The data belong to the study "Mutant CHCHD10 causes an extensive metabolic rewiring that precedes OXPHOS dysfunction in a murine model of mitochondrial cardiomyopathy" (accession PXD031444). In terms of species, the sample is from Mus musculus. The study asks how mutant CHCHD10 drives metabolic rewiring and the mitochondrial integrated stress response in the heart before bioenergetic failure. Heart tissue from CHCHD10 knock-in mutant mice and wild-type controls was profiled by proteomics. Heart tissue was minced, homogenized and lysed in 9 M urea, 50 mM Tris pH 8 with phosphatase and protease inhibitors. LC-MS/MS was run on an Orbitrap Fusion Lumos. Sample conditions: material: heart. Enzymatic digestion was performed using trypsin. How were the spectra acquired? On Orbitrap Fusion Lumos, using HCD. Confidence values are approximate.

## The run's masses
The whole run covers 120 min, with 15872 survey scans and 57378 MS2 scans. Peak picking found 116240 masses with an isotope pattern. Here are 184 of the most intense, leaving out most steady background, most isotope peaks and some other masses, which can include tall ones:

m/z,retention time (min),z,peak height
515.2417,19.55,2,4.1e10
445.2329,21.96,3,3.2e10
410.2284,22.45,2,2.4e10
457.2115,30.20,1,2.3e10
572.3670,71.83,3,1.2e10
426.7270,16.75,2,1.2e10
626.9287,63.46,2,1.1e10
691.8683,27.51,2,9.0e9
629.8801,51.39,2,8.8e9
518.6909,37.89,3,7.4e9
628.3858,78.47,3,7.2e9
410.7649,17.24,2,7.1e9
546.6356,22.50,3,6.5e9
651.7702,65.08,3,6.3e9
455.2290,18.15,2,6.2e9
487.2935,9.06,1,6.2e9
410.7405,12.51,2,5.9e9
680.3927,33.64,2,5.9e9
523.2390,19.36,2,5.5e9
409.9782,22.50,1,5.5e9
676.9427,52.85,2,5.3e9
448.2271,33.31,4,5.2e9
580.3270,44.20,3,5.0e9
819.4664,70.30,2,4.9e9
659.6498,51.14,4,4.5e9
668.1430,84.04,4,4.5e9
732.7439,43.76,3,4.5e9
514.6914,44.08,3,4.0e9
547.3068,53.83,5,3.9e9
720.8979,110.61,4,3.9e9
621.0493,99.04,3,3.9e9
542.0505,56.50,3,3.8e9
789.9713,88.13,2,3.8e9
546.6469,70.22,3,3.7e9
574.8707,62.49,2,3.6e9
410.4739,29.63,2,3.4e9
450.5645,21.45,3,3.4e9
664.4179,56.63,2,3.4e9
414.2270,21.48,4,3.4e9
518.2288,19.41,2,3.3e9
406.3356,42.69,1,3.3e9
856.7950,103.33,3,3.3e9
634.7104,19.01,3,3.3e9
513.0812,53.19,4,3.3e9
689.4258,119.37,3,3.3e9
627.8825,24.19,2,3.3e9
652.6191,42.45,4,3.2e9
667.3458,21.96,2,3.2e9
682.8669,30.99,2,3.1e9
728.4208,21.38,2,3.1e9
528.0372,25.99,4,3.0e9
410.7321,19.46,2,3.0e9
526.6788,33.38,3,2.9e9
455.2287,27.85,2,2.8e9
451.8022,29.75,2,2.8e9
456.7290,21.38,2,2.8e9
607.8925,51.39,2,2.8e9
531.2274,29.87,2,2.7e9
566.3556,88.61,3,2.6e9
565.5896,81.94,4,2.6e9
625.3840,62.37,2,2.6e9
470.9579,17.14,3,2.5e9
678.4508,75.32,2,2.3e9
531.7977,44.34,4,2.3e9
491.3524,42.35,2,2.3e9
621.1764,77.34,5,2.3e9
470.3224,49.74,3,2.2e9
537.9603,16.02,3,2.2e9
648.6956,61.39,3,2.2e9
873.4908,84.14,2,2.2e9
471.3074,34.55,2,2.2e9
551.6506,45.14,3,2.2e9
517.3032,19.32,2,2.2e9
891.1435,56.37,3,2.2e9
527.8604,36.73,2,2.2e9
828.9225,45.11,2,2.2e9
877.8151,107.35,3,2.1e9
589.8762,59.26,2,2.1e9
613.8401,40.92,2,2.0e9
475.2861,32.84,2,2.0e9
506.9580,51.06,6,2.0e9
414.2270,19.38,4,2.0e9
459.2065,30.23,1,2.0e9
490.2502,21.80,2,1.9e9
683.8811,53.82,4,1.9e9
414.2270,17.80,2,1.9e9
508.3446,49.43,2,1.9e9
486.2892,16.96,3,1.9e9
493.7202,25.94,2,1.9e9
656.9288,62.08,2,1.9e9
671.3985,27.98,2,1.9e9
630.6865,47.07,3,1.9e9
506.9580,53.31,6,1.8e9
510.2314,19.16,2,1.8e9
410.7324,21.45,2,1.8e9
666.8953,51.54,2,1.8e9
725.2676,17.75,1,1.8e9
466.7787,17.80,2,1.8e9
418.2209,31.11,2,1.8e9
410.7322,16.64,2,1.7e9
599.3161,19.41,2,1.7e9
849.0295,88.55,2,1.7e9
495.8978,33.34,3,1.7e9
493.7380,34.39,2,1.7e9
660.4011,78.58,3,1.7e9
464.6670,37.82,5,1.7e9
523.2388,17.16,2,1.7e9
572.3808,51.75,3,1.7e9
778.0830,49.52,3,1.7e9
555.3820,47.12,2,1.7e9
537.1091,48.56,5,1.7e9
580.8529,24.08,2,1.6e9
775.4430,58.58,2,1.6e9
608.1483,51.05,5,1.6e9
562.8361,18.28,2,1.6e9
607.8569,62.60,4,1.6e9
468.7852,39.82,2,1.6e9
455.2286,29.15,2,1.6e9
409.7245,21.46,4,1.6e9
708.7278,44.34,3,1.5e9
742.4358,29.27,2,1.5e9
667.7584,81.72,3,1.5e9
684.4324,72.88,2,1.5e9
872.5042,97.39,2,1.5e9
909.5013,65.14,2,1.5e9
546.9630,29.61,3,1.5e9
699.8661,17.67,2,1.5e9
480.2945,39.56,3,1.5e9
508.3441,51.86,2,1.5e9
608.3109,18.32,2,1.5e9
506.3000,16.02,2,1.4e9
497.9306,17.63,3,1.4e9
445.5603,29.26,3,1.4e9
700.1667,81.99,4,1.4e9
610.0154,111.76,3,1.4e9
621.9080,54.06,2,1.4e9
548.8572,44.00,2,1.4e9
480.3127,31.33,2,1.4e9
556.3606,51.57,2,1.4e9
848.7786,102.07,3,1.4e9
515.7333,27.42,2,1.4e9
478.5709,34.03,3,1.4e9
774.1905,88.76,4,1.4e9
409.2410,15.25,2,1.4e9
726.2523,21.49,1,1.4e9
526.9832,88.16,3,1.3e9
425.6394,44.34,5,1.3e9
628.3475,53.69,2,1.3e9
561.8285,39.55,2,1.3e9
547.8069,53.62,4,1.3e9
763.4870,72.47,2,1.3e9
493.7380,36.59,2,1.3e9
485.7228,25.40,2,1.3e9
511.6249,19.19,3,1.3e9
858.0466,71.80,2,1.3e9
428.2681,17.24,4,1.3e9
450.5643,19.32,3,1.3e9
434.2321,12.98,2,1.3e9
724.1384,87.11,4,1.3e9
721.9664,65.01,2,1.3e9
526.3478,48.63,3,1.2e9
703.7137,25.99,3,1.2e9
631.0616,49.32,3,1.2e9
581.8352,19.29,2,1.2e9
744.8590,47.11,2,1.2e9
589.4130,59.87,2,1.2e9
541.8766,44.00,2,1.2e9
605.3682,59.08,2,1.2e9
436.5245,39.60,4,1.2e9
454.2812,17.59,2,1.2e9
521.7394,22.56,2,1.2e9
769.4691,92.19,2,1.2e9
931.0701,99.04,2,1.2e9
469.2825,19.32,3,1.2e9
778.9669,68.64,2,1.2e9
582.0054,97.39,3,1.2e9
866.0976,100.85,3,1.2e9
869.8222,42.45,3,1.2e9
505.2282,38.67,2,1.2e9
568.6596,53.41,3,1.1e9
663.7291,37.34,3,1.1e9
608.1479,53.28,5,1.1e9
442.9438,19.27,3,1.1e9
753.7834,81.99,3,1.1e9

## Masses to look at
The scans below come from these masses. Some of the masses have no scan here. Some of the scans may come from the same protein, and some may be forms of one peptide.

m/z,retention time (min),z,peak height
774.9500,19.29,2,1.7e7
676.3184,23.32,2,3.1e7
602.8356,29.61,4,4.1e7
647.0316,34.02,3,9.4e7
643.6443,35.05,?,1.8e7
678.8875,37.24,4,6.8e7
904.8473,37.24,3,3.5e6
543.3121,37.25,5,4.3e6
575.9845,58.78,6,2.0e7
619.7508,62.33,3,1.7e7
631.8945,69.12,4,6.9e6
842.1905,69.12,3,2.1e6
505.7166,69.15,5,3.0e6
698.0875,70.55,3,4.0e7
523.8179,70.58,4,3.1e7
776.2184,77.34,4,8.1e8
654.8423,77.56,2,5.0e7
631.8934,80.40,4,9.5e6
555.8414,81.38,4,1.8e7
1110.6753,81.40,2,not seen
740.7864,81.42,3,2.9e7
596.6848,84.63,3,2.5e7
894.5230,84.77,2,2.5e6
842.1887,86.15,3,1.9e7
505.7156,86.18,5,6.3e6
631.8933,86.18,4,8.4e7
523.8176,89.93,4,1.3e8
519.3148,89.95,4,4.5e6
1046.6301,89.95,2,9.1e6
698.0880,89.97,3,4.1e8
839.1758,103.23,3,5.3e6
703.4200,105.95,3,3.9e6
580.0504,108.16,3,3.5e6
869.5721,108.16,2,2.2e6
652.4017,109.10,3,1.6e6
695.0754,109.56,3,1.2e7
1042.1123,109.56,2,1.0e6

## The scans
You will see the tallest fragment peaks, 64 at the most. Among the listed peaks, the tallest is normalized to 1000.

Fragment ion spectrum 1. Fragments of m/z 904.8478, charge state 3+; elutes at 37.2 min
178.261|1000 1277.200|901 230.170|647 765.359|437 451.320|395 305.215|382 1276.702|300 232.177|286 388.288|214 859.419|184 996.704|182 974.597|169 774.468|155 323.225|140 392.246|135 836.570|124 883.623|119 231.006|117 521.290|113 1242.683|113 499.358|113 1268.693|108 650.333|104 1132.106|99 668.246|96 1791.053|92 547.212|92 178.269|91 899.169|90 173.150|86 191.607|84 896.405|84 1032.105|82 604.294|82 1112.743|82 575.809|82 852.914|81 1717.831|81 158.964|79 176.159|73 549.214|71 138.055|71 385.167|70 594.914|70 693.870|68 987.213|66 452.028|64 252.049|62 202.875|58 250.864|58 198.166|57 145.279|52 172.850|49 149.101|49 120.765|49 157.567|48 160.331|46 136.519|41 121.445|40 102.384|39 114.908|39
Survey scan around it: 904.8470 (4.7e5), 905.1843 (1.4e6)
Candidate: [TMTpro]-SEEDMK[TMTpro]GSEDLK[TMTpro]K[TMTpro] [99%]
Source protein: Myoglobin (Mb, P04247)
What each peak is: 305.215 = tag ion, 392.246 = b1, 451.320 = y1, 521.290 = b2, 650.333 = b3, 765.359 = b4, 883.623 = y2, 896.405 = b5, 899.169 = precursor-NH3(3+), 974.597 = y9(2+), 996.704 = y3, 1032.105 = y10(2+)

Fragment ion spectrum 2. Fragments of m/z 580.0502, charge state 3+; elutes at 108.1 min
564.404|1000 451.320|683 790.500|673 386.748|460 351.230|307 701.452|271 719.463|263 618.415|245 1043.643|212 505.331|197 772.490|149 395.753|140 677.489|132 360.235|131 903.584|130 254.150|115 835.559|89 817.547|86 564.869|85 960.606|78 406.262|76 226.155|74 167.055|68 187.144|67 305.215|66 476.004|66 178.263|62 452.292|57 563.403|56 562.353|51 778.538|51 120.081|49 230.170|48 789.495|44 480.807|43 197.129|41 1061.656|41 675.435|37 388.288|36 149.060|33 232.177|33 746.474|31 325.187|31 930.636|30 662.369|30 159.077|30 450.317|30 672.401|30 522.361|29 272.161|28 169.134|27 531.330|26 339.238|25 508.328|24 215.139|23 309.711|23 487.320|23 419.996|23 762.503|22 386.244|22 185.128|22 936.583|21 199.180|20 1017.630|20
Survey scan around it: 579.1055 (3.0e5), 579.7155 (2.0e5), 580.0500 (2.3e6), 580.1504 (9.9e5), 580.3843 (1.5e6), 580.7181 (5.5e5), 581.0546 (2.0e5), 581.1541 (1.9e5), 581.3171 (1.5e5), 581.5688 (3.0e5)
Candidate: [TMTpro]-TVLTALGTILK[TMTpro] [99%]
Source protein: Myoglobin (Mb, P04247)
What each peak is: 159.077 = int. GT, 185.128 = int. AL, 187.144 = int. LT-CO, 197.129 = int. LT-H2O, 215.139 = int. LT, 254.150 = int. LGT-H2O, 272.161 = int. LGT, 305.215 = tag ion, 406.262 = b1, 451.320 = y1, 487.320 = b2-H2O, 505.331 = b2, 564.404 = y2, 618.415 = b3, 677.489 = y3, 701.452 = b4-H2O, 719.463 = b4, 762.503 = a5, 772.490 = b5-H2O, 778.538 = y4, 790.500 = b5, 817.547 = y5-H2O, 835.559 = y5, 903.584 = b6, 930.636 = y6-H2O, 960.606 = b7, 1043.643 = b8-H2O, 1061.656 = b8

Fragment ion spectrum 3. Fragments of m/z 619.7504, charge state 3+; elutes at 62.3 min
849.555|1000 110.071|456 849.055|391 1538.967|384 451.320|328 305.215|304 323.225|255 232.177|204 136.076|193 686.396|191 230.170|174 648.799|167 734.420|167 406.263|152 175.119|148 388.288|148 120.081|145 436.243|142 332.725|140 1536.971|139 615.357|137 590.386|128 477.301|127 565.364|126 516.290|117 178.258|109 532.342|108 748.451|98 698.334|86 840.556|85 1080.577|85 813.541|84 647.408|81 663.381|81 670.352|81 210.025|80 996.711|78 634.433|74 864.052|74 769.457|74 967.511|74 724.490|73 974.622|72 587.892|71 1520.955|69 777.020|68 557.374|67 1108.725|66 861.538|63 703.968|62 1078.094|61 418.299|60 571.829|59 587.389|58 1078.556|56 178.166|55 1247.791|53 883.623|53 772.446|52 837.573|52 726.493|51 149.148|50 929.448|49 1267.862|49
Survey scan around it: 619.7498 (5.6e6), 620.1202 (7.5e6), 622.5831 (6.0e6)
Candidate: [TMTpro]-TALGTILK[TMTpro]K[TMTpro] [99%]
Source protein: Myoglobin (Mb, P04247)
What each peak is: 305.215 = tag ion, 406.263 = b1, 451.320 = y1, 477.301 = b2, 590.386 = b3, 634.433 = y6(2+), 647.408 = b4, 703.968 = b8(2+), 726.493 = y8(2+), 748.451 = b5, 861.538 = b6, 883.623 = y2, 974.622 = b7, 996.711 = y3, 1267.862 = y6

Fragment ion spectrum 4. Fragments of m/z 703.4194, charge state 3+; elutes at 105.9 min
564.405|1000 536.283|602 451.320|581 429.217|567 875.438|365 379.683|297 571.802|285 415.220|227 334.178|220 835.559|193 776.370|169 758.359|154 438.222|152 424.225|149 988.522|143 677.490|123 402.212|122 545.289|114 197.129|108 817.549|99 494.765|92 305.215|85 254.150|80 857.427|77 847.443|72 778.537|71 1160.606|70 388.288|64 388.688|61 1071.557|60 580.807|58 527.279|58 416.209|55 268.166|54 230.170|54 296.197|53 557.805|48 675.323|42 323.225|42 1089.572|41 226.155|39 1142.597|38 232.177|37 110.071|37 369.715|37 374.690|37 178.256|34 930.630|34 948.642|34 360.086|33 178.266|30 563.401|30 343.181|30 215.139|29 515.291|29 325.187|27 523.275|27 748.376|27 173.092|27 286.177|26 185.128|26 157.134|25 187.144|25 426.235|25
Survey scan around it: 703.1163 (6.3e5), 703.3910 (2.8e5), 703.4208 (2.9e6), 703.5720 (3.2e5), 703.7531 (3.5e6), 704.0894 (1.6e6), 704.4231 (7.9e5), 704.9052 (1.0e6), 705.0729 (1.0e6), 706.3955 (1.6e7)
Compared with scan 2, the neutral mass is about 370.11 Da heavier. Recurring here: scan 2's y1, y2, y3, y4 and y5. Shifted by that mass: scan 2's b1 to 776.370 (b4 here), b2 to 875.438 (b5 here), b3 to 988.522 (b6 here), b4 to 1089.572 (b7 here), b5 to 1160.606 (b8 here).
Candidate: [TMTpro]-H[Oxidation]GC[Carbamidomethyl]TVLTALGTILK[TMTpro] [75%]; none of these [25%]
Source protein: Myoglobin (Mb, P04247), if the peptide is right
What each peak is: 110.071 = immonium H, 157.134 = int. AL-CO, 173.092 = int. TA, 185.128 = int. AL, 187.144 = int. LT-CO, 197.129 = int. LT-H2O, 215.139 = int. LT, 268.166 = int. LTA-H2O, 286.177 = int. LTA, 305.215 = tag ion, 379.683 = b4-H2O(2+), 388.688 = b4(2+), 429.217 = b5-H2O(2+), 438.222 = b5(2+), 451.320 = y1, 494.765 = b6(2+), 515.291 = b2, 536.283 = b7-H2O(2+), 545.289 = b7(2+), 564.405 = y2, 571.802 = b8-H2O(2+), 580.807 = b8(2+), 675.323 = b3, 677.490 = y3, 748.376 = a4, 758.359 = b4-H2O, 776.370 = b4, 778.537 = y4, 817.549 = y5-H2O, 835.559 = y5, 847.443 = a5, 857.427 = b5-H2O, 875.438 = b5, 930.630 = y6-H2O, 948.642 = y6, 988.522 = b6, 1071.557 = b7-H2O, 1089.572 = b7, 1142.597 = b8-H2O, 1160.606 = b8

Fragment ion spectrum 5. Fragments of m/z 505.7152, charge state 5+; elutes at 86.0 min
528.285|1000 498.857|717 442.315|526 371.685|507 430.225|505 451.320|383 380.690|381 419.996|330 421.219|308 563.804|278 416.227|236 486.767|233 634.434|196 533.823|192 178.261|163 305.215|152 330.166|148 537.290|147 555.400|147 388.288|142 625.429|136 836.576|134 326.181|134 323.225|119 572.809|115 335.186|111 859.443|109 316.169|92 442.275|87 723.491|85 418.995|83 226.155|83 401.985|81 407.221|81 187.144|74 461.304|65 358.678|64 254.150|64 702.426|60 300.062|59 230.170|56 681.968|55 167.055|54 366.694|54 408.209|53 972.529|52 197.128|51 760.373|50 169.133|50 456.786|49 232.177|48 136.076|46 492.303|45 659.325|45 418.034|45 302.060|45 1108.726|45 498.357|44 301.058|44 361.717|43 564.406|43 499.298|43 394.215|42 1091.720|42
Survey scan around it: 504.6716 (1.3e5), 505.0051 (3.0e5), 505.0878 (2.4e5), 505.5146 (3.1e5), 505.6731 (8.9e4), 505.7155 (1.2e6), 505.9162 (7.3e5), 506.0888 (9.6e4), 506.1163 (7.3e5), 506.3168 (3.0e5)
Candidate: [TMTpro]-HGC[Carbamidomethyl]TVLTALGTILK[TMTpro]K[TMTpro] [99%]
Source protein: Myoglobin (Mb, P04247)
What each peak is: 305.215 = tag ion, 330.166 = b3(2+), 371.685 = b4-H2O(2+), 380.690 = b4(2+), 421.219 = b5-H2O(2+), 430.225 = b5(2+), 442.275 = b1, 442.315 = y2(2+), 451.320 = y1, 486.767 = b6(2+), 498.857 = y3(2+), 499.298 = b2, 528.285 = b7-H2O(2+), 537.290 = b7(2+), 555.400 = y4(2+), 563.804 = b8-H2O(2+), 572.809 = b8(2+), 625.429 = y6-H2O(2+), 634.434 = y6(2+), 659.325 = b3, 681.968 = y7-H2O(2+), 760.373 = b4, 859.443 = b5, 972.529 = b6

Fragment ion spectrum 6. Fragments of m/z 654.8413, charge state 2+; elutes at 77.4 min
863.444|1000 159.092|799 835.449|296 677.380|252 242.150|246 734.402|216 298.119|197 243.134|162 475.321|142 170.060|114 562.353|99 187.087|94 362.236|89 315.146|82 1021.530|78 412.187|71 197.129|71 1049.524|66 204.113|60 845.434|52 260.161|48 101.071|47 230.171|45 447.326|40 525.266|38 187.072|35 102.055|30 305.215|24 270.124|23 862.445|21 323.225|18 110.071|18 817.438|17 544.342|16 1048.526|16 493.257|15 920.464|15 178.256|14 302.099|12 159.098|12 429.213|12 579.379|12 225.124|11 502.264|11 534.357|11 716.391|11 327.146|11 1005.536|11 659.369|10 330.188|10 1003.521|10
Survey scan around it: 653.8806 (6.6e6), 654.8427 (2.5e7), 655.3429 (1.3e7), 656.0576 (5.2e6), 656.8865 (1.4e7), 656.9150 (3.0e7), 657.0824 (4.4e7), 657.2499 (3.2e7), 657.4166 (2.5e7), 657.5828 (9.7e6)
Candidate: [TMTpro]-GLSDGEWQL [99%]
Source protein: Myoglobin (Mb, P04247)
What each peak is: 101.071 = immonium Q, 102.055 = immonium E, 159.092 = immonium W, 187.072 = int. GE, 242.150 = y2-H2O, 243.134 = y2-NH3, 260.161 = y2, 302.099 = int. DGE, 305.215 = tag ion, 315.146 = int. WQ, 362.236 = b1, 429.213 = y3-NH3, 447.326 = a2, 475.321 = b2, 534.357 = a3, 544.342 = b3-H2O, 562.353 = b3, 659.369 = b4-H2O, 677.380 = b4, 716.391 = b5-H2O, 734.402 = b5, 835.449 = a6, 845.434 = b6-H2O, 863.444 = b6, 1021.530 = a7, 1049.524 = b7

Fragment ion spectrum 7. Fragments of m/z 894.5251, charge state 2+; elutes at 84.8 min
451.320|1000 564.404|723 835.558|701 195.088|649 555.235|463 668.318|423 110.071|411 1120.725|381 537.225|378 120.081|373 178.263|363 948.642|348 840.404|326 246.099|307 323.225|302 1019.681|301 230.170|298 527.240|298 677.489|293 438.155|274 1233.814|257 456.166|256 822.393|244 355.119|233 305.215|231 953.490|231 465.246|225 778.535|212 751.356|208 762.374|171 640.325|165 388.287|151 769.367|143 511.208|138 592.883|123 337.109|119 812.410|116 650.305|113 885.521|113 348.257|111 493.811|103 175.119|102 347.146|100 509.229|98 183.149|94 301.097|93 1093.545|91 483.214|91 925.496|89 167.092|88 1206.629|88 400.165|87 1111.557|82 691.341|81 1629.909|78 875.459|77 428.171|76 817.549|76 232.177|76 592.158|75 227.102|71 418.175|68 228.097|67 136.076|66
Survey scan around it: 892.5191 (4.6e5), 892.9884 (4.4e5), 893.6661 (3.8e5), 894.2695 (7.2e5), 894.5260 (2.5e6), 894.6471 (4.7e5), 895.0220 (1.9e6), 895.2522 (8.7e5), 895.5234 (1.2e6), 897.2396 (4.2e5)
Compared with scan 2, the neutral mass is about 49.91 Da heavier. Shared peaks include that scan's y1, y2, y3, y4 and y5. Shifted by that mass: scan 2's b1 to 456.166 (b4 here), b2 to 555.235 (b5 here), b3 to 668.318 (b6 here), b4 to 769.367 (b7 here), b5 to 840.404 (b8 here).
Candidate: HGC[Carbamidomethyl]TVLTALGTILK[TMTpro] [99%]
Source protein: Myoglobin (Mb, P04247)
What each peak is: 110.071 = immonium H, 167.092 = a2, 195.088 = b2, 305.215 = tag ion, 337.109 = b3-H2O, 355.119 = b3, 418.175 = int. GC[Carbamidomethyl]TV, 428.171 = a4, 438.155 = b4-H2O, 451.320 = y1, 456.166 = b4, 527.240 = a5, 537.225 = b5-H2O, 555.235 = b5, 564.404 = y2, 640.325 = a6, 650.305 = b6-H2O, 668.318 = b6, 677.489 = y3, 751.356 = b7-H2O, 769.367 = b7, 778.535 = y4, 812.410 = a8, 817.549 = y5-H2O, 822.393 = b8-H2O, 835.558 = y5, 840.404 = b8, 885.521 = precursor-H2O(2+), 925.496 = a9, 948.642 = y6, 953.490 = b9, 1019.681 = y7, 1093.545 = b11-H2O, 1111.557 = b11, 1120.725 = y8, 1206.629 = b12-H2O, 1233.814 = y9

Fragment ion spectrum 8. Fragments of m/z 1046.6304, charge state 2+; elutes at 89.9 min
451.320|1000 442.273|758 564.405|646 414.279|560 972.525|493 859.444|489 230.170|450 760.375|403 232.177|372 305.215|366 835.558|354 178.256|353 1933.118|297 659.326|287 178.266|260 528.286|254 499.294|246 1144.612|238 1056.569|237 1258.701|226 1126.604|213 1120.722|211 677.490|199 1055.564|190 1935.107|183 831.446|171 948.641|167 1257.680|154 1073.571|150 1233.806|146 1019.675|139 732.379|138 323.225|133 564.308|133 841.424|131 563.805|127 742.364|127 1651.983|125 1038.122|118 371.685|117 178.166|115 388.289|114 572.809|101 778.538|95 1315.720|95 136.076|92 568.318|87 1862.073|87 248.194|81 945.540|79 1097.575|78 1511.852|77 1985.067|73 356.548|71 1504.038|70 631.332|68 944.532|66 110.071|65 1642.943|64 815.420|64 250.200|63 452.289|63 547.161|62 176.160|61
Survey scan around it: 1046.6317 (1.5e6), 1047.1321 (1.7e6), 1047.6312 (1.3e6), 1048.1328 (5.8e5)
Against scan 7, this peptide measures about 304.21 Da heavier. The peaks in common include scan 7's y2, y3, y4, y5, y6, y7, y8 and y9. Shifted by that mass: that scan's b2 to 499.294, b3 to 659.326, b4 to 760.375, b5 to 859.444, b6 to 972.525.
Candidate: [TMTpro]-HGC[Carbamidomethyl]TVLTALGTILK[TMTpro] [99%]
Source protein: Myoglobin (Mb, P04247)
What each peak is: 110.071 = immonium H, 305.215 = tag ion, 414.279 = a1, 442.273 = b1, 451.320 = y1, 499.294 = b2, 528.286 = b7-H2O(2+), 563.805 = b8-H2O(2+), 564.308 = b8-H2O(2+) M+1, 564.405 = y2, 572.809 = b8(2+), 631.332 = a3, 659.326 = b3, 677.490 = y3, 732.379 = a4, 742.364 = b4-H2O, 760.375 = b4, 778.538 = y4, 831.446 = a5, 835.558 = y5, 841.424 = b5-H2O, 859.444 = b5, 944.532 = a6, 945.540 = a6 M+1, 948.641 = y6, 972.525 = b6, 1019.675 = y7, 1038.122 = precursor-NH3(2+), 1055.564 = b7-H2O, 1056.569 = b7-H2O M+1, 1073.571 = b7, 1120.722 = y8, 1126.604 = b8-H2O, 1144.612 = b8, 1233.806 = y9

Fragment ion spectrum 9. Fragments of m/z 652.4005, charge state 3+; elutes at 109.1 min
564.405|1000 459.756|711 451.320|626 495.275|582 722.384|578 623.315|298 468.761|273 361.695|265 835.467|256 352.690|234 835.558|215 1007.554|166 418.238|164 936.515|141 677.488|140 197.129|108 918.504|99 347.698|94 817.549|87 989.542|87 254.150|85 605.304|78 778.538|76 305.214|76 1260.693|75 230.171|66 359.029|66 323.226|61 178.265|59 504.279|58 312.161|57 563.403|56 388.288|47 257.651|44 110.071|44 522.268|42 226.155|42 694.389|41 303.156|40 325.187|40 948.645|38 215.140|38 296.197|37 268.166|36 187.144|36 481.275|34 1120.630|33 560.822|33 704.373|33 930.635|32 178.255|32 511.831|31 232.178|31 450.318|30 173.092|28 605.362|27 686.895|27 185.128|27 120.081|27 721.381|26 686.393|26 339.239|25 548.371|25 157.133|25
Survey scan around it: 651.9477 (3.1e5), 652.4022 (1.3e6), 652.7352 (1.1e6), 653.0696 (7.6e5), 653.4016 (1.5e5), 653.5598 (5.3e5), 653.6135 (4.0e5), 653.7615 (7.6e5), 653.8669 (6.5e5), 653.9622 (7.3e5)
Against scan 8, the neutral mass is about 137.07 Da lighter. Shared peaks include scan 8's y1, y2, y3, y4, y5 and y6. Shifted by that mass: that scan's b3 to 522.268 (b2 here), b4 to 623.315 (b3 here), b5 to 722.384 (b4 here), b6 to 835.467 (b5 here), b7 to 936.515 (b6 here).
Candidate: [TMTpro]-GC[Carbamidomethyl]TVLTALGTILK[TMTpro] [99%]
Source protein: Myoglobin (Mb, P04247)
What each peak is: 157.133 = int. AL-CO, 173.092 = int. TA, 185.128 = int. AL, 187.144 = int. LT-CO, 197.129 = int. LT-H2O, 215.140 = int. LT, 305.214 = tag ion, 451.320 = y1, 522.268 = b2, 564.405 = y2, 605.304 = b3-H2O, 623.315 = b3, 677.488 = y3, 694.389 = a4, 704.373 = b4-H2O, 722.384 = b4, 778.538 = y4, 817.549 = y5-H2O, 835.467 = b5, 835.558 = y5, 918.504 = b6-H2O, 930.635 = y6-H2O, 936.515 = b6, 948.645 = y6, 989.542 = b7-H2O, 1007.554 = b7, 1120.630 = b8, 1260.693 = b10-H2O

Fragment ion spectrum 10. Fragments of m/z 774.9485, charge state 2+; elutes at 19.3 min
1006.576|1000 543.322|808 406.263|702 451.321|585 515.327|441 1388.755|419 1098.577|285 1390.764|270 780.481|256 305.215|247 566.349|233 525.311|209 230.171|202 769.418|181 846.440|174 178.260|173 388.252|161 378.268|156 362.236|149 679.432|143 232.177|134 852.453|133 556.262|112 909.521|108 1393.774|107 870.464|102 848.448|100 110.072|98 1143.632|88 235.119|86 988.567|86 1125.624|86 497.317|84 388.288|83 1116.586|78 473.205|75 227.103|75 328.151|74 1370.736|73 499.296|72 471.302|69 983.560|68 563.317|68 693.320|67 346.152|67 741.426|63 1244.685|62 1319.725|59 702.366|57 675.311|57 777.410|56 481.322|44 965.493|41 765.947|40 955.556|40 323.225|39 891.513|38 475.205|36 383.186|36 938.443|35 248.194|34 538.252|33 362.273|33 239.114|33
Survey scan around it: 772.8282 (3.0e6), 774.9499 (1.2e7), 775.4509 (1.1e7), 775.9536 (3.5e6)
Candidate: [TMTpro]-THPETLDK[TMTpro] [99%]
Source protein: Myoglobin (Mb, P04247)
What each peak is: 110.072 = immonium H, 227.103 = int. PE, 235.119 = int. HP, 305.215 = tag ion, 328.151 = int. PET, 378.268 = a1, 406.263 = b1, 451.321 = y1, 515.327 = a2, 525.311 = b2-H2O, 543.322 = b2, 556.262 = int. PETLD, 563.317 = y7-H2O(2+), 566.349 = y2, 679.432 = y3, 741.426 = a4, 765.947 = precursor-H2O(2+), 769.418 = b4, 780.481 = y4, 852.453 = b5-H2O, 870.464 = b5, 891.513 = y5-H2O, 909.521 = y5, 988.567 = y6-H2O, 1006.576 = y6, 1098.577 = b7, 1125.624 = y7-H2O, 1143.632 = y7

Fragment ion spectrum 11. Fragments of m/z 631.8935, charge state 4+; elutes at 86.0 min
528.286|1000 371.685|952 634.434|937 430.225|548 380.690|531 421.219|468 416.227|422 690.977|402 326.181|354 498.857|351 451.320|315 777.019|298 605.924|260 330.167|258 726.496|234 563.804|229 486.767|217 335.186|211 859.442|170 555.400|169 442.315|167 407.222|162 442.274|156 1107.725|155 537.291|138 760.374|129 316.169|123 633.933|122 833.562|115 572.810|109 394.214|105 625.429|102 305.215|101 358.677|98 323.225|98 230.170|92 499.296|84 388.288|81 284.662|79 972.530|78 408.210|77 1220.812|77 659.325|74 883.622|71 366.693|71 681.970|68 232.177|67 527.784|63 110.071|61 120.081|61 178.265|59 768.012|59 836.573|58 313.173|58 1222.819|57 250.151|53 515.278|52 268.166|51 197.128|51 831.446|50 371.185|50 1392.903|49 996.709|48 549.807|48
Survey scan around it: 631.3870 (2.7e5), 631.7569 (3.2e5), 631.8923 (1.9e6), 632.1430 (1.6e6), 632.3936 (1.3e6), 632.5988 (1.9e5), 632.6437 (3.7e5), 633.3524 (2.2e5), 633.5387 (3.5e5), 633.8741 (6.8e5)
Same neutral mass as scan 5, at another charge and at about the same time. Shared peaks include that scan's b6(2+), b7(2+), b8(2+), y1, y2(2+), y3(2+), y4(2+) and y6(2+).
Candidate: [TMTpro]-HGC[Carbamidomethyl]TVLTALGTILK[TMTpro]K[TMTpro] [99%]
Source protein: Myoglobin (Mb, P04247)
What each peak is: 110.071 = immonium H, 250.151 = b2(2+), 305.215 = tag ion, 330.167 = b3(2+), 371.685 = b4-H2O(2+), 380.690 = b4(2+), 421.219 = b5-H2O(2+), 430.225 = b5(2+), 442.274 = b1, 442.315 = y2(2+), 451.320 = y1, 486.767 = b6(2+), 498.857 = y3(2+), 499.296 = b2, 528.286 = b7-H2O(2+), 537.291 = b7(2+), 555.400 = y4(2+), 563.804 = b8-H2O(2+), 572.810 = b8(2+), 605.924 = y5(2+), 625.429 = y6-H2O(2+), 634.434 = y6(2+), 659.325 = b3, 681.970 = y7-H2O(2+), 690.977 = y7(2+), 726.496 = y8(2+), 760.374 = b4, 768.012 = y9-H2O(2+), 777.019 = y9(2+), 831.446 = a5, 833.562 = y10(2+), 859.442 = b5, 883.622 = y2, 972.530 = b6, 996.709 = y3

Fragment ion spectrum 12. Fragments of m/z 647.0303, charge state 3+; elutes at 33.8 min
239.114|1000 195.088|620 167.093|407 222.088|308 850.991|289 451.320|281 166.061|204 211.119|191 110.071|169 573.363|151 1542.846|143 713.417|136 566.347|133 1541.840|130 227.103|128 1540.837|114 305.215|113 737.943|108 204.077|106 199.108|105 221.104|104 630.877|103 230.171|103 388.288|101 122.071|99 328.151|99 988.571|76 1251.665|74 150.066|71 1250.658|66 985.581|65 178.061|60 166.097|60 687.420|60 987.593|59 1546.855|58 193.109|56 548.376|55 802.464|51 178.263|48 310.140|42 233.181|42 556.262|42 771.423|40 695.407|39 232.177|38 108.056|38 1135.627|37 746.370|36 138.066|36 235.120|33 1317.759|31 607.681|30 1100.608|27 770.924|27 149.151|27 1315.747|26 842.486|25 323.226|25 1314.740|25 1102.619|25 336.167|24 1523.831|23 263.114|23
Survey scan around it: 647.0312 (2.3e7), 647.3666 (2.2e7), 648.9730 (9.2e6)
Candidate: THPETLDK[TMTpro]FDK[TMTpro] [99%]
Source protein: Myoglobin (Mb, P04247)
What each peak is: 110.071 = immonium H, 199.108 = int. PE-CO, 211.119 = a2, 221.104 = b2-H2O, 227.103 = int. PE, 235.120 = int. HP, 239.114 = b2, 305.215 = tag ion, 310.140 = int. PET-H2O, 328.151 = int. PET, 336.167 = b3, 451.320 = y1, 556.262 = int. PETLD, 566.347 = y2, 573.363 = y4(2+), 630.877 = y5(2+), 687.420 = y6(2+), 695.407 = y3-H2O, 713.417 = y3, 737.943 = y7(2+), 802.464 = y8(2+), 842.486 = y9-NH3(2+), 850.991 = y9(2+), 988.571 = int. PETLDK[TMTpro]

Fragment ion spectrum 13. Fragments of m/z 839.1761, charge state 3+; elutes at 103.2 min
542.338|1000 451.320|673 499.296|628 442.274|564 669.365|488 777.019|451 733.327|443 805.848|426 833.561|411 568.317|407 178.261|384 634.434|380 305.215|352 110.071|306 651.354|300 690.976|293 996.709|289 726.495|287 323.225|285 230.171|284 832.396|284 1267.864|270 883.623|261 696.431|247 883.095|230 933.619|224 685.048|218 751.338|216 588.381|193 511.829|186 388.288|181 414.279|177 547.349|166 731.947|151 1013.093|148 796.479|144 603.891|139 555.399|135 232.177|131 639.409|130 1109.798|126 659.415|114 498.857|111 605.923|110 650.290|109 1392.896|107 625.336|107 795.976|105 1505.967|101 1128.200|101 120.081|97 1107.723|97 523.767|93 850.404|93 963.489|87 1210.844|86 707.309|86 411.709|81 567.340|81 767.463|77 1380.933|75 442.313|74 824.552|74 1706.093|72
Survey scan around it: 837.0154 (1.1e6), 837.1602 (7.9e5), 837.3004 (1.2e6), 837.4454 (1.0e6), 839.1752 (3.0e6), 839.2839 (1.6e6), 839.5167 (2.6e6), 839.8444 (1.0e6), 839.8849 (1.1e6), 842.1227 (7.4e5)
Against scan 5, this peptide measures about 9.03 Da lighter. Recurring here: scan 5's b1, b2, y1, y2(2+), y3(2+), y4(2+) and y6(2+). Moved by the same mass: that scan's b3 to 650.290, b4 to 751.338, b5 to 850.404, b6 to 963.489.
Candidate: [TMTpro]-HGC[Trioxidation]TVLTALGTILK[TMTpro]K[TMTpro] [90%]
Source protein: Myoglobin (Mb, P04247)
What each peak is: 110.071 = immonium H, 305.215 = tag ion, 414.279 = a1, 442.274 = b1, 442.313 = y2(2+), 451.320 = y1, 498.857 = y3(2+), 499.296 = b2, 523.767 = b7-H2O(2+), 555.399 = y4(2+), 605.923 = y5(2+), 634.434 = y6(2+), 650.290 = b3, 690.976 = y7(2+), 726.495 = y8(2+), 733.327 = b4-H2O, 751.338 = b4, 777.019 = y9(2+), 824.552 = y10-H2O(2+), 832.396 = b5-H2O, 833.561 = y10(2+), 850.404 = b5, 883.095 = y11(2+), 883.623 = y2, 933.619 = y12(2+), 963.489 = b6, 996.709 = y3, 1109.798 = y4, 1210.844 = y5, 1267.864 = y6, 1380.933 = y7

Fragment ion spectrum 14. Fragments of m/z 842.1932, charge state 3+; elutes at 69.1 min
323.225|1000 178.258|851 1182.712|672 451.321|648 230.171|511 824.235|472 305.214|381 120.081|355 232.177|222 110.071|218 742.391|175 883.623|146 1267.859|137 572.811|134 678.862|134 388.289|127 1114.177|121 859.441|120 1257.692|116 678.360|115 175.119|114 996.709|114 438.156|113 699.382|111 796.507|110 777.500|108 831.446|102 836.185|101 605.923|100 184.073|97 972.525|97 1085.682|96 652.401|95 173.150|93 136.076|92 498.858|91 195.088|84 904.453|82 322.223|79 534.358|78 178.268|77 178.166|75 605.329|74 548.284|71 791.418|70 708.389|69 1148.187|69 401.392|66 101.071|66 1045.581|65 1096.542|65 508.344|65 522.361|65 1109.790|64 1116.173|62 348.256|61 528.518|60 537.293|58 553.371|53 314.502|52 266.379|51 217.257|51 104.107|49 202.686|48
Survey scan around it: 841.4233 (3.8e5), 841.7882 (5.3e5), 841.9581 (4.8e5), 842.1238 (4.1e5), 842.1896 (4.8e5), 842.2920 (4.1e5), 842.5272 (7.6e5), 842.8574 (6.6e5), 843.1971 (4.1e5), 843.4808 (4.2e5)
Same neutral mass as scan 11, at another charge, but 17 min earlier. Recurring here: scan 11's b6, b7(2+), b8(2+), y1, y2, y3, y3(2+) and y5(2+).
Candidate: [TMTpro]-HGC[Carbamidomethyl]TVLTALGTILK[TMTpro]K[TMTpro] [90%]
Source protein: Myoglobin (Mb, P04247)
What each peak is: 110.071 = immonium H, 305.214 = tag ion, 451.321 = y1, 498.858 = y3(2+), 537.293 = b7(2+), 572.811 = b8(2+), 605.923 = y5(2+), 699.382 = b11-H2O(2+), 708.389 = b11(2+), 831.446 = a5, 836.185 = precursor-H2O(3+), 859.441 = b5, 883.623 = y2, 972.525 = b6, 996.709 = y3, 1109.790 = y4, 1257.692 = b9, 1267.859 = y6

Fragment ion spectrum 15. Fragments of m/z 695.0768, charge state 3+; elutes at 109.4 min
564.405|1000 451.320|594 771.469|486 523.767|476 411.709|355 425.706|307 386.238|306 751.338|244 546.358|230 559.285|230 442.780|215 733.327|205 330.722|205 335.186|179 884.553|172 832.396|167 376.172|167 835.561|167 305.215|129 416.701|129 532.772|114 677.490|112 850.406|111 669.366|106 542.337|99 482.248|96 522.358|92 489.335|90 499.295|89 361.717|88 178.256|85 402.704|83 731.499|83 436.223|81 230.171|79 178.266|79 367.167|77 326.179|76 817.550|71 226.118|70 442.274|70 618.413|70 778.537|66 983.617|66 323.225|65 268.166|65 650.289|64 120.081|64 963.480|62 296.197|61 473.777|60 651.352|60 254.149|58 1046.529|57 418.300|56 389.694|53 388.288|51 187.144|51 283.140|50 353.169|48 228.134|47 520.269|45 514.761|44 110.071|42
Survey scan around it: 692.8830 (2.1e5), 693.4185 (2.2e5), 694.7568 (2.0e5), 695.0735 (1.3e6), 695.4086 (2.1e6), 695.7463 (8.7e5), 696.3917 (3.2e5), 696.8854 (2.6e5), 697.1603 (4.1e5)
Compared with scan 8, the neutral mass is about 9.04 Da lighter. The peaks in common include scan 8's b1, b2, y1, y2, y3, y4 and y5. Moved by the same mass: scan 8's b3 to 650.289, b4 to 751.338, b5 to 850.406.
Candidate: [TMTpro]-HGC[Trioxidation]TVLTALGTILK[TMTpro] [90%]
Source protein: Myoglobin (Mb, P04247)
What each peak is: 110.071 = immonium H, 305.215 = tag ion, 367.167 = b4-H2O(2+), 376.172 = b4(2+), 416.701 = b5-H2O(2+), 425.706 = b5(2+), 442.274 = b1, 451.320 = y1, 482.248 = b6(2+), 499.295 = b2, 523.767 = b7-H2O(2+), 532.772 = b7(2+), 559.285 = b8-H2O(2+), 564.405 = y2, 650.289 = b3, 677.490 = y3, 733.327 = b4-H2O, 751.338 = b4, 778.537 = y4, 817.550 = y5-H2O, 832.396 = b5-H2O, 835.561 = y5, 850.406 = b5, 1046.529 = b7-H2O

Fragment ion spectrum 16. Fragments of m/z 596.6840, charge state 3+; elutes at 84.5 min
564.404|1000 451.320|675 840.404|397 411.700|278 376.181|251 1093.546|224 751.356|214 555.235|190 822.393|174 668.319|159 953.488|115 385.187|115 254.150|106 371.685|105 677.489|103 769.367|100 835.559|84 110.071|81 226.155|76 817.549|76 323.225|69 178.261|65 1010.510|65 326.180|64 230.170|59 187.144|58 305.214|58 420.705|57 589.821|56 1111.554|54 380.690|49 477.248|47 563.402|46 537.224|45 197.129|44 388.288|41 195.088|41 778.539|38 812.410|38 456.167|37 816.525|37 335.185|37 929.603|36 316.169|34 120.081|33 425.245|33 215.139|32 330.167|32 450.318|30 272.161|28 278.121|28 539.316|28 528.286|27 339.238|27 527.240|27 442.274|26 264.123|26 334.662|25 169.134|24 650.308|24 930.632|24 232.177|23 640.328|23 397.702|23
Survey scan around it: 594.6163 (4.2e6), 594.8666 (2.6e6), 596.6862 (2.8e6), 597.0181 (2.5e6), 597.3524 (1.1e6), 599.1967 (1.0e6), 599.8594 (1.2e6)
The same neutral mass as scan 7, at another charge and at about the same time. Shared peaks include that scan's b8, b9, b11, y1, y2, y3, y4 and y5.
Candidate: HGC[Carbamidomethyl]TVLTALGTILK[TMTpro] [99%]
Source protein: Myoglobin (Mb, P04247)
What each peak is: 110.071 = immonium H, 187.144 = int. LT-CO, 195.088 = b2, 197.129 = int. LT-H2O, 215.139 = int. LT, 254.150 = int. LGT-H2O, 272.161 = int. LGT, 278.121 = b5(2+), 305.214 = tag ion, 334.662 = b6(2+), 376.181 = b7-H2O(2+), 385.187 = b7(2+), 411.700 = b8-H2O(2+), 420.705 = b8(2+), 451.320 = y1, 456.167 = b4, 477.248 = b9(2+), 527.240 = a5, 537.224 = b5-H2O, 555.235 = b5, 564.404 = y2, 640.328 = a6, 650.308 = b6-H2O, 668.319 = b6, 677.489 = y3, 751.356 = b7-H2O, 769.367 = b7, 778.539 = y4, 812.410 = a8, 817.549 = y5-H2O, 822.393 = b8-H2O, 835.559 = y5, 840.404 = b8, 930.632 = y6-H2O, 953.488 = b9, 1010.510 = b10, 1093.546 = b11-H2O, 1111.554 = b11

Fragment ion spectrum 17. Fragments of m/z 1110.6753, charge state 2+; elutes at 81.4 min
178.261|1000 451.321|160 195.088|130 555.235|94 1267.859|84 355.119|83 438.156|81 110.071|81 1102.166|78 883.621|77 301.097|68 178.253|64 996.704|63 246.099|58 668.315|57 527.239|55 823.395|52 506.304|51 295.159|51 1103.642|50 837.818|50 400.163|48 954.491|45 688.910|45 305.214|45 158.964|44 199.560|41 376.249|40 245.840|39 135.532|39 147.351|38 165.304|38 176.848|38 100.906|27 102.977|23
Against scan 5, this peptide measures about 304.20 Da lighter. Shared peaks include that scan's y1. Shifted by that mass: that scan's b2 to 195.088, b3 to 355.119, b5 to 555.235, b6 to 668.315.
Candidate: HGC[Carbamidomethyl]TVLTALGTILK[TMTpro]K[TMTpro] [99%]
Source protein: Myoglobin (Mb, P04247)
What each peak is: 110.071 = immonium H, 195.088 = b2, 305.214 = tag ion, 355.119 = b3, 438.156 = b4-H2O, 451.321 = y1, 527.239 = a5, 555.235 = b5, 668.315 = b6, 883.621 = y2, 996.704 = y3, 1102.166 = precursor-NH3(2+), 1267.859 = y6

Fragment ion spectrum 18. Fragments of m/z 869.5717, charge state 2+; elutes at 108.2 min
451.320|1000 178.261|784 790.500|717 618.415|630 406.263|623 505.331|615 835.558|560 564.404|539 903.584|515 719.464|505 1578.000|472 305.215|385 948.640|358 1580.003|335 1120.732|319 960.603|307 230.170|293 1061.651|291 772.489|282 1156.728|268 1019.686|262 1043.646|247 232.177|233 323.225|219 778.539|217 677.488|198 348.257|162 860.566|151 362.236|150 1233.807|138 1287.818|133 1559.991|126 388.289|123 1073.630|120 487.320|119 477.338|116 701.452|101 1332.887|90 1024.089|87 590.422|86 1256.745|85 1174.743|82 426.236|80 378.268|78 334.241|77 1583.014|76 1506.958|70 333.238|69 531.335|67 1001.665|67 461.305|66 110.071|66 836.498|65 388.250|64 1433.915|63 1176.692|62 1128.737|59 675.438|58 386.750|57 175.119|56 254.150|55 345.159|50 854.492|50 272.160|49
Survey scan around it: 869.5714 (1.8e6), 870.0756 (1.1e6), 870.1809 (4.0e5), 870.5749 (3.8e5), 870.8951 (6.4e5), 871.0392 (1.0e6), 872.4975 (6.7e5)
Same neutral mass as scan 2, at another charge and at about the same time. Recurring here: scan 2's b6, b7, b8, y1, y2, y3, y4 and y5.
Candidate: [TMTpro]-TVLTALGTILK[TMTpro] [99%]
Source protein: Myoglobin (Mb, P04247)
What each peak is: 254.150 = int. LGT-H2O, 272.160 = int. LGT, 305.215 = tag ion, 378.268 = a1, 406.263 = b1, 451.320 = y1, 477.338 = a2, 487.320 = b2-H2O, 505.331 = b2, 564.404 = y2, 590.422 = a3, 618.415 = b3, 677.488 = y3, 701.452 = b4-H2O, 719.464 = b4, 772.489 = b5-H2O, 778.539 = y4, 790.500 = b5, 835.558 = y5, 860.566 = precursor-H2O(2+), 903.584 = b6, 948.640 = y6, 960.603 = b7, 1001.665 = y7-H2O, 1019.686 = y7, 1043.646 = b8-H2O, 1061.651 = b8, 1120.732 = y8, 1156.728 = b9-H2O, 1174.743 = b9, 1233.807 = y9, 1287.818 = b10, 1332.887 = y10

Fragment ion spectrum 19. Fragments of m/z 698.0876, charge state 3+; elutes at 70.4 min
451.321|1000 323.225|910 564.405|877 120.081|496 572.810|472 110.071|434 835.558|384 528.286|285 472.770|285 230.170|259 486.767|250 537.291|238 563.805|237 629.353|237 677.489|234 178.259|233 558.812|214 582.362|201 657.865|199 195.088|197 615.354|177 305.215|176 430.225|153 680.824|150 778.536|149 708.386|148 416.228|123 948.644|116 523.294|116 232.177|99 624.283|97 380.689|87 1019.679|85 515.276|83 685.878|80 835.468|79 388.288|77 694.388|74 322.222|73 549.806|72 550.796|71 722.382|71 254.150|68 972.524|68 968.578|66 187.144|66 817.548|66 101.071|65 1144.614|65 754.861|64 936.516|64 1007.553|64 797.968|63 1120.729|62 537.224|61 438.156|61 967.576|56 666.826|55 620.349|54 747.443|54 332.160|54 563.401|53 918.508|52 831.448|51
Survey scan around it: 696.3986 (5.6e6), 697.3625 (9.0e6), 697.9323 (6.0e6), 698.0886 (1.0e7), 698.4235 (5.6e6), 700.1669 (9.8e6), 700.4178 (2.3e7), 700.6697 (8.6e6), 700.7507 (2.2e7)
Same neutral mass as scan 8, at another charge, but 19 min earlier. Recurring here: that scan's y1, y2, y3, y4, y5, y6, y7 and y8.
Candidate: [TMTpro]-HGC[Carbamidomethyl]TVLTALGTILK[TMTpro] [99%]
Source protein: Myoglobin (Mb, P04247)
What each peak is: 110.071 = immonium H, 305.215 = tag ion, 380.689 = b4(2+), 430.225 = b5(2+), 451.321 = y1, 486.767 = b6(2+), 528.286 = b7-H2O(2+), 537.291 = b7(2+), 563.805 = b8-H2O(2+), 564.405 = y2, 572.810 = b8(2+), 620.349 = b9-H2O(2+), 629.353 = b9(2+), 657.865 = b10(2+), 677.489 = y3, 708.386 = b11(2+), 778.536 = y4, 817.548 = y5-H2O, 835.558 = y5, 948.644 = y6, 972.524 = b6, 1019.679 = y7, 1120.729 = y8, 1144.614 = b8

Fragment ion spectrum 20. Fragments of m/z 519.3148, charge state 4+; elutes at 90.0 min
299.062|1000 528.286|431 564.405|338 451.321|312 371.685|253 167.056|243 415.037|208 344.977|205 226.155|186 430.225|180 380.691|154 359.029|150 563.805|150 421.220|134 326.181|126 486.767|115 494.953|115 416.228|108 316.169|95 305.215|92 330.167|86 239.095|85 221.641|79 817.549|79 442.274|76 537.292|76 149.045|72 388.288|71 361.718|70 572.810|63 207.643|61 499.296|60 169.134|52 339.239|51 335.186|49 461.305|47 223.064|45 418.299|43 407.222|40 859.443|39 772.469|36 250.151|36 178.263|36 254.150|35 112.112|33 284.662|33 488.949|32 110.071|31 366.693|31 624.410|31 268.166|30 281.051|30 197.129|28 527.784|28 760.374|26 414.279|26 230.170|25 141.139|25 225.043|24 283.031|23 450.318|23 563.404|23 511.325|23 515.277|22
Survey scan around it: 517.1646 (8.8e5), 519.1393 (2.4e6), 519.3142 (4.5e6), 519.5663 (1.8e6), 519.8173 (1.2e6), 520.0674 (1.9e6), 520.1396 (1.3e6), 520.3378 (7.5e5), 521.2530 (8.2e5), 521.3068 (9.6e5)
Compared with scan 19, the neutral mass is about 18.01 Da lighter. Recurring here: that scan's b4(2+), b5(2+), b6(2+), b7(2+), b8(2+), y1 and y2. Shifted by that mass: that scan's y5 to 817.549.
Candidate: [TMTpro]-HGC[Carbamidomethyl]TVLTALGT[Dehydrated]ILK[TMTpro] [65%]; [TMTpro]-HGC[Carbamidomethyl]TVLT[Dehydrated]ALGTILK[TMTpro] [20%]; none of these [15%]
The site of the modification is ambiguous.
Source protein: Myoglobin (Mb, P04247)
What each peak is (top candidate): 110.071 = immonium H, 169.134 = int. T[Dehydrated]I-CO, 197.129 = int. T[Dehydrated]I, 221.641 = b1(2+), 250.151 = b2(2+), 254.150 = int. LGT[Dehydrated], 305.215 = tag ion, 330.167 = b3(2+), 371.685 = b4-H2O(2+), 380.691 = b4(2+), 414.279 = a1, 421.220 = b5-H2O(2+), 430.225 = b5(2+), 442.274 = b1, 451.321 = y1, 486.767 = b6(2+), 499.296 = b2, 528.286 = b7-H2O(2+), 537.292 = b7(2+), 563.805 = b8-H2O(2+), 564.405 = y2, 572.810 = b8(2+), 760.374 = b4, 817.549 = y5, 859.443 = b5

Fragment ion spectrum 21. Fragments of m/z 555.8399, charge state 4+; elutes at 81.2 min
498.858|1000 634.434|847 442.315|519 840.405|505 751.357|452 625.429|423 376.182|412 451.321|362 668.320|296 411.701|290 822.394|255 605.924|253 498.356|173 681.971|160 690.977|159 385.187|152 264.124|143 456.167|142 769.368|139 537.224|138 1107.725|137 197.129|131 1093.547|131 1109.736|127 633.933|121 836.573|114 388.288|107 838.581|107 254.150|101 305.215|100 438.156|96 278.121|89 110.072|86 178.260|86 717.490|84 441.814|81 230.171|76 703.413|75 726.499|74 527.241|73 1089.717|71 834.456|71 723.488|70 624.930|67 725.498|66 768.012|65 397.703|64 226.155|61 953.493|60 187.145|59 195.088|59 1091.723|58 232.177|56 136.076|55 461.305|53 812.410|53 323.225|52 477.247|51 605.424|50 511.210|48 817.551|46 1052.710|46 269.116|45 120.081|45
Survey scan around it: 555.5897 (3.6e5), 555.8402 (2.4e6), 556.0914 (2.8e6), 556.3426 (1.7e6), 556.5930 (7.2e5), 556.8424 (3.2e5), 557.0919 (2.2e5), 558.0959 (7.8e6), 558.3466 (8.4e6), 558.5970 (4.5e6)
Same neutral mass as scan 17, at another charge and at about the same time. Recurring here: scan 17's b2, b6 and y1.
Candidate: HGC[Carbamidomethyl]TVLTALGTILK[TMTpro]K[TMTpro] [99%]
Source protein: Myoglobin (Mb, P04247)
What each peak is: 110.072 = immonium H, 195.088 = b2, 269.116 = b5-H2O(2+), 278.121 = b5(2+), 305.215 = tag ion, 376.182 = b7-H2O(2+), 385.187 = b7(2+), 411.701 = b8-H2O(2+), 438.156 = b4-H2O, 442.315 = y2(2+), 451.321 = y1, 456.167 = b4, 477.247 = b9(2+), 498.858 = y3(2+), 537.224 = b5-H2O, 605.924 = y5(2+), 625.429 = y6-H2O(2+), 634.434 = y6(2+), 668.320 = b6, 681.971 = y7-H2O(2+), 690.977 = y7(2+), 717.490 = y8-H2O(2+), 726.499 = y8(2+), 751.357 = b7-H2O, 768.012 = y9-H2O(2+), 769.368 = b7, 812.410 = a8, 822.394 = b8-H2O, 840.405 = b8, 953.493 = b9, 1093.547 = b11-H2O

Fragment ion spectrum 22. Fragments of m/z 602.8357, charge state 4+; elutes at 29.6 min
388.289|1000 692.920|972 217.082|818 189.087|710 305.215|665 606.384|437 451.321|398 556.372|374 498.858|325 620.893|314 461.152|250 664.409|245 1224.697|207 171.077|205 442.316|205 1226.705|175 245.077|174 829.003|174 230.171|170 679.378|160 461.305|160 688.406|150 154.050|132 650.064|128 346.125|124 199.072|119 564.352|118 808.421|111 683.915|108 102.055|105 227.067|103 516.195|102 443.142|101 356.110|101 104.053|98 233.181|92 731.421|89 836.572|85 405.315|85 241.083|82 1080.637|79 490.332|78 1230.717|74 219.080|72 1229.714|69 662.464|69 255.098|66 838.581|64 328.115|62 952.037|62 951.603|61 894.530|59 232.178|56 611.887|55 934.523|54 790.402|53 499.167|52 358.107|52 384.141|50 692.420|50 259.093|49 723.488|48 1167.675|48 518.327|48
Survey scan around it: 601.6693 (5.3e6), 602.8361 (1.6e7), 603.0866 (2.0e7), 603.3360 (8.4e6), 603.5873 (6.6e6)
Relative to scan 1, the neutral mass is about 304.21 Da lighter. Recurring here: that scan's y1. Shifted by that mass: scan 1's b2 to 217.082, b3 to 346.125, b4 to 461.152.
Candidate: SEEDMK[TMTpro]GSEDLK[TMTpro]K[TMTpro] [99%]
Source protein: Myoglobin (Mb, P04247)
What each peak is: 102.055 = immonium E, 104.053 = immonium M, 189.087 = a2, 199.072 = b2-H2O, 217.082 = b2, 227.067 = int. ED-H2O, 241.083 = int. EE-H2O, 245.077 = int. ED, 259.093 = int. EE, 305.215 = tag ion, 328.115 = b3-H2O, 346.125 = b3, 442.316 = y2(2+), 443.142 = b4-H2O, 451.321 = y1, 461.152 = b4, 490.332 = int. K[TMTpro]G, 498.858 = y3(2+), 556.372 = y4(2+), 564.352 = int. MK[TMTpro], 606.384 = y8(3+), 611.887 = y5-H2O(2+), 620.893 = y5(2+), 650.064 = y9(3+), 664.409 = y6(2+), 679.378 = int. DMK[TMTpro], 683.915 = y7-H2O(2+), 688.406 = y10(3+), 692.920 = y7(2+), 731.421 = y11(3+), 808.421 = int. EDMK[TMTpro]

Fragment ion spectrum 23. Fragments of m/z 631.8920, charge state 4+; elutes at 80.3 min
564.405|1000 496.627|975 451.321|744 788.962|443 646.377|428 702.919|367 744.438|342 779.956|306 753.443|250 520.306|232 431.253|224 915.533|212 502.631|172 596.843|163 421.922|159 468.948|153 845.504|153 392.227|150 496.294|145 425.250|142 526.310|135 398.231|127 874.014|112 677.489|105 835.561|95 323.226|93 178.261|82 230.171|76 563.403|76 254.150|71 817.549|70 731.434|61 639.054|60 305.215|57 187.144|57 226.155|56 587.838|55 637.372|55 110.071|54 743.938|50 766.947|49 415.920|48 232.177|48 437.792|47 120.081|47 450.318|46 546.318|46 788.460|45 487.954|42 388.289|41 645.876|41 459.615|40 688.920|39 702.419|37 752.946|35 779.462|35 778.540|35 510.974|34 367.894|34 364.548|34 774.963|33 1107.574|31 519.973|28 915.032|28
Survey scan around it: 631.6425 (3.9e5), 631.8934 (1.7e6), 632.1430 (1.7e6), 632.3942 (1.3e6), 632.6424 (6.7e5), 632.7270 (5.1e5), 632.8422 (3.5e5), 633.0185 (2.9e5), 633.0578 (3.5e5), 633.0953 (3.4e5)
Relative to scan 8, the neutral mass is about 432.29 Da heavier. Shared peaks include that scan's y1, y2, y3, y4 and y5. Moved by the same mass, divided by the ion's charge: scan 8's b8(2+) to 788.962 (b9(2+) here).
Candidate: [TMTpro]-K[TMTpro]HGC[Carbamidomethyl]TVLTALGTILK[TMTpro] [99%]
Source protein: Myoglobin (Mb, P04247)
What each peak is: 110.071 = immonium H, 305.215 = tag ion, 364.548 = b4(3+), 398.231 = b5(3+), 431.253 = b6(3+), 437.792 = b2(2+), 451.321 = y1, 468.948 = b7(3+), 502.631 = b8(3+), 526.310 = b9(3+), 546.318 = b4(2+), 564.405 = y2, 587.838 = b5-H2O(2+), 596.843 = b5(2+), 637.372 = b6-H2O(2+), 646.377 = b6(2+), 677.489 = y3, 702.919 = b7(2+), 744.438 = b8-H2O(2+), 753.443 = b8(2+), 778.540 = y4, 779.956 = b9-H2O(2+), 788.962 = b9(2+), 817.549 = y5-H2O, 835.561 = y5, 845.504 = b10(2+), 874.014 = b11(2+), 915.533 = b12-H2O(2+)

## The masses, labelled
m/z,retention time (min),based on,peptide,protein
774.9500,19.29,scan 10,[TMTpro]-THPETLDK[TMTpro],Mb
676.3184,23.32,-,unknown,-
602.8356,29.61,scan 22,SEEDMK[TMTpro]GSEDLK[TMTpro]K[TMTpro],Mb
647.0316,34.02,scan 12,THPETLDK[TMTpro]FDK[TMTpro],Mb
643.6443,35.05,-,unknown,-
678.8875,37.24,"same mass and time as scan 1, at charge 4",[TMTpro]-SEEDMK[TMTpro]GSEDLK[TMTpro]K[TMTpro],Mb
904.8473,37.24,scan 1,[TMTpro]-SEEDMK[TMTpro]GSEDLK[TMTpro]K[TMTpro],Mb
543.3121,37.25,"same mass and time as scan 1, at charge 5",[TMTpro]-SEEDMK[TMTpro]GSEDLK[TMTpro]K[TMTpro],Mb
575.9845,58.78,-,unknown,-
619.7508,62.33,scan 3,[TMTpro]-TALGTILK[TMTpro]K[TMTpro],Mb
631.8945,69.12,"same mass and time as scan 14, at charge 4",[TMTpro]-HGC[Carbamidomethyl]TVLTALGTILK[TMTpro]K[TMTpro],Mb
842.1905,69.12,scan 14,[TMTpro]-HGC[Carbamidomethyl]TVLTALGTILK[TMTpro]K[TMTpro],Mb
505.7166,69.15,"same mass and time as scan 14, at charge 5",[TMTpro]-HGC[Carbamidomethyl]TVLTALGTILK[TMTpro]K[TMTpro],Mb
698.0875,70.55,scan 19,[TMTpro]-HGC[Carbamidomethyl]TVLTALGTILK[TMTpro],Mb
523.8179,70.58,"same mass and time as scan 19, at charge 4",[TMTpro]-HGC[Carbamidomethyl]TVLTALGTILK[TMTpro],Mb
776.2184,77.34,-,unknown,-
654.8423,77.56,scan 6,[TMTpro]-GLSDGEWQL,Mb
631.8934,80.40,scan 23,[TMTpro]-K[TMTpro]HGC[Carbamidomethyl]TVLTALGTILK[TMTpro],Mb
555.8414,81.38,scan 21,HGC[Carbamidomethyl]TVLTALGTILK[TMTpro]K[TMTpro],Mb
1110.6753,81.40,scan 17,HGC[Carbamidomethyl]TVLTALGTILK[TMTpro]K[TMTpro],Mb
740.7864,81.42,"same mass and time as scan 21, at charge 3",HGC[Carbamidomethyl]TVLTALGTILK[TMTpro]K[TMTpro],Mb
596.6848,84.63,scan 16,HGC[Carbamidomethyl]TVLTALGTILK[TMTpro],Mb
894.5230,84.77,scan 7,HGC[Carbamidomethyl]TVLTALGTILK[TMTpro],Mb
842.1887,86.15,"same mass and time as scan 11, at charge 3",[TMTpro]-HGC[Carbamidomethyl]TVLTALGTILK[TMTpro]K[TMTpro],Mb
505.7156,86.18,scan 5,[TMTpro]-HGC[Carbamidomethyl]TVLTALGTILK[TMTpro]K[TMTpro],Mb
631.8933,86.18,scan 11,[TMTpro]-HGC[Carbamidomethyl]TVLTALGTILK[TMTpro]K[TMTpro],Mb
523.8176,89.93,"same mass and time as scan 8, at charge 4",[TMTpro]-HGC[Carbamidomethyl]TVLTALGTILK[TMTpro],Mb
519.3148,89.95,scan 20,[TMTpro]-HGC[Carbamidomethyl]TVLTALGT[Dehydrated]ILK[TMTpro] (site uncertain),Mb
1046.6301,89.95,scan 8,[TMTpro]-HGC[Carbamidomethyl]TVLTALGTILK[TMTpro],Mb
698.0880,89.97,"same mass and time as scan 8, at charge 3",[TMTpro]-HGC[Carbamidomethyl]TVLTALGTILK[TMTpro],Mb
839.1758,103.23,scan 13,[TMTpro]-HGC[Trioxidation]TVLTALGTILK[TMTpro]K[TMTpro],Mb
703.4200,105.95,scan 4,[TMTpro]-H[Oxidation]GC[Carbamidomethyl]TVLTALGTILK[TMTpro] (uncertain),"Mb, if the peptide is right"
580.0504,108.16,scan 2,[TMTpro]-TVLTALGTILK[TMTpro],Mb
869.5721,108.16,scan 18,[TMTpro]-TVLTALGTILK[TMTpro],Mb
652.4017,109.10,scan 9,[TMTpro]-GC[Carbamidomethyl]TVLTALGTILK[TMTpro],Mb
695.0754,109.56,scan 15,[TMTpro]-HGC[Trioxidation]TVLTALGTILK[TMTpro],Mb
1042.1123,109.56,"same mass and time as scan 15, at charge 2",[TMTpro]-HGC[Trioxidation]TVLTALGTILK[TMTpro],Mb

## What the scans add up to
- Scans 1, 2, 3, 5, 6, 7, 8, 9, 10, 11, 12, 13, 14, 15, 16, 17, 18, 19, 20, 21, 22 and 23: 10 peptides of Myoglobin (Mb, P04247). These scans cover residues 2-10, 36-46 and 52-79 of its 154 residues. Scan 4 may belong here too.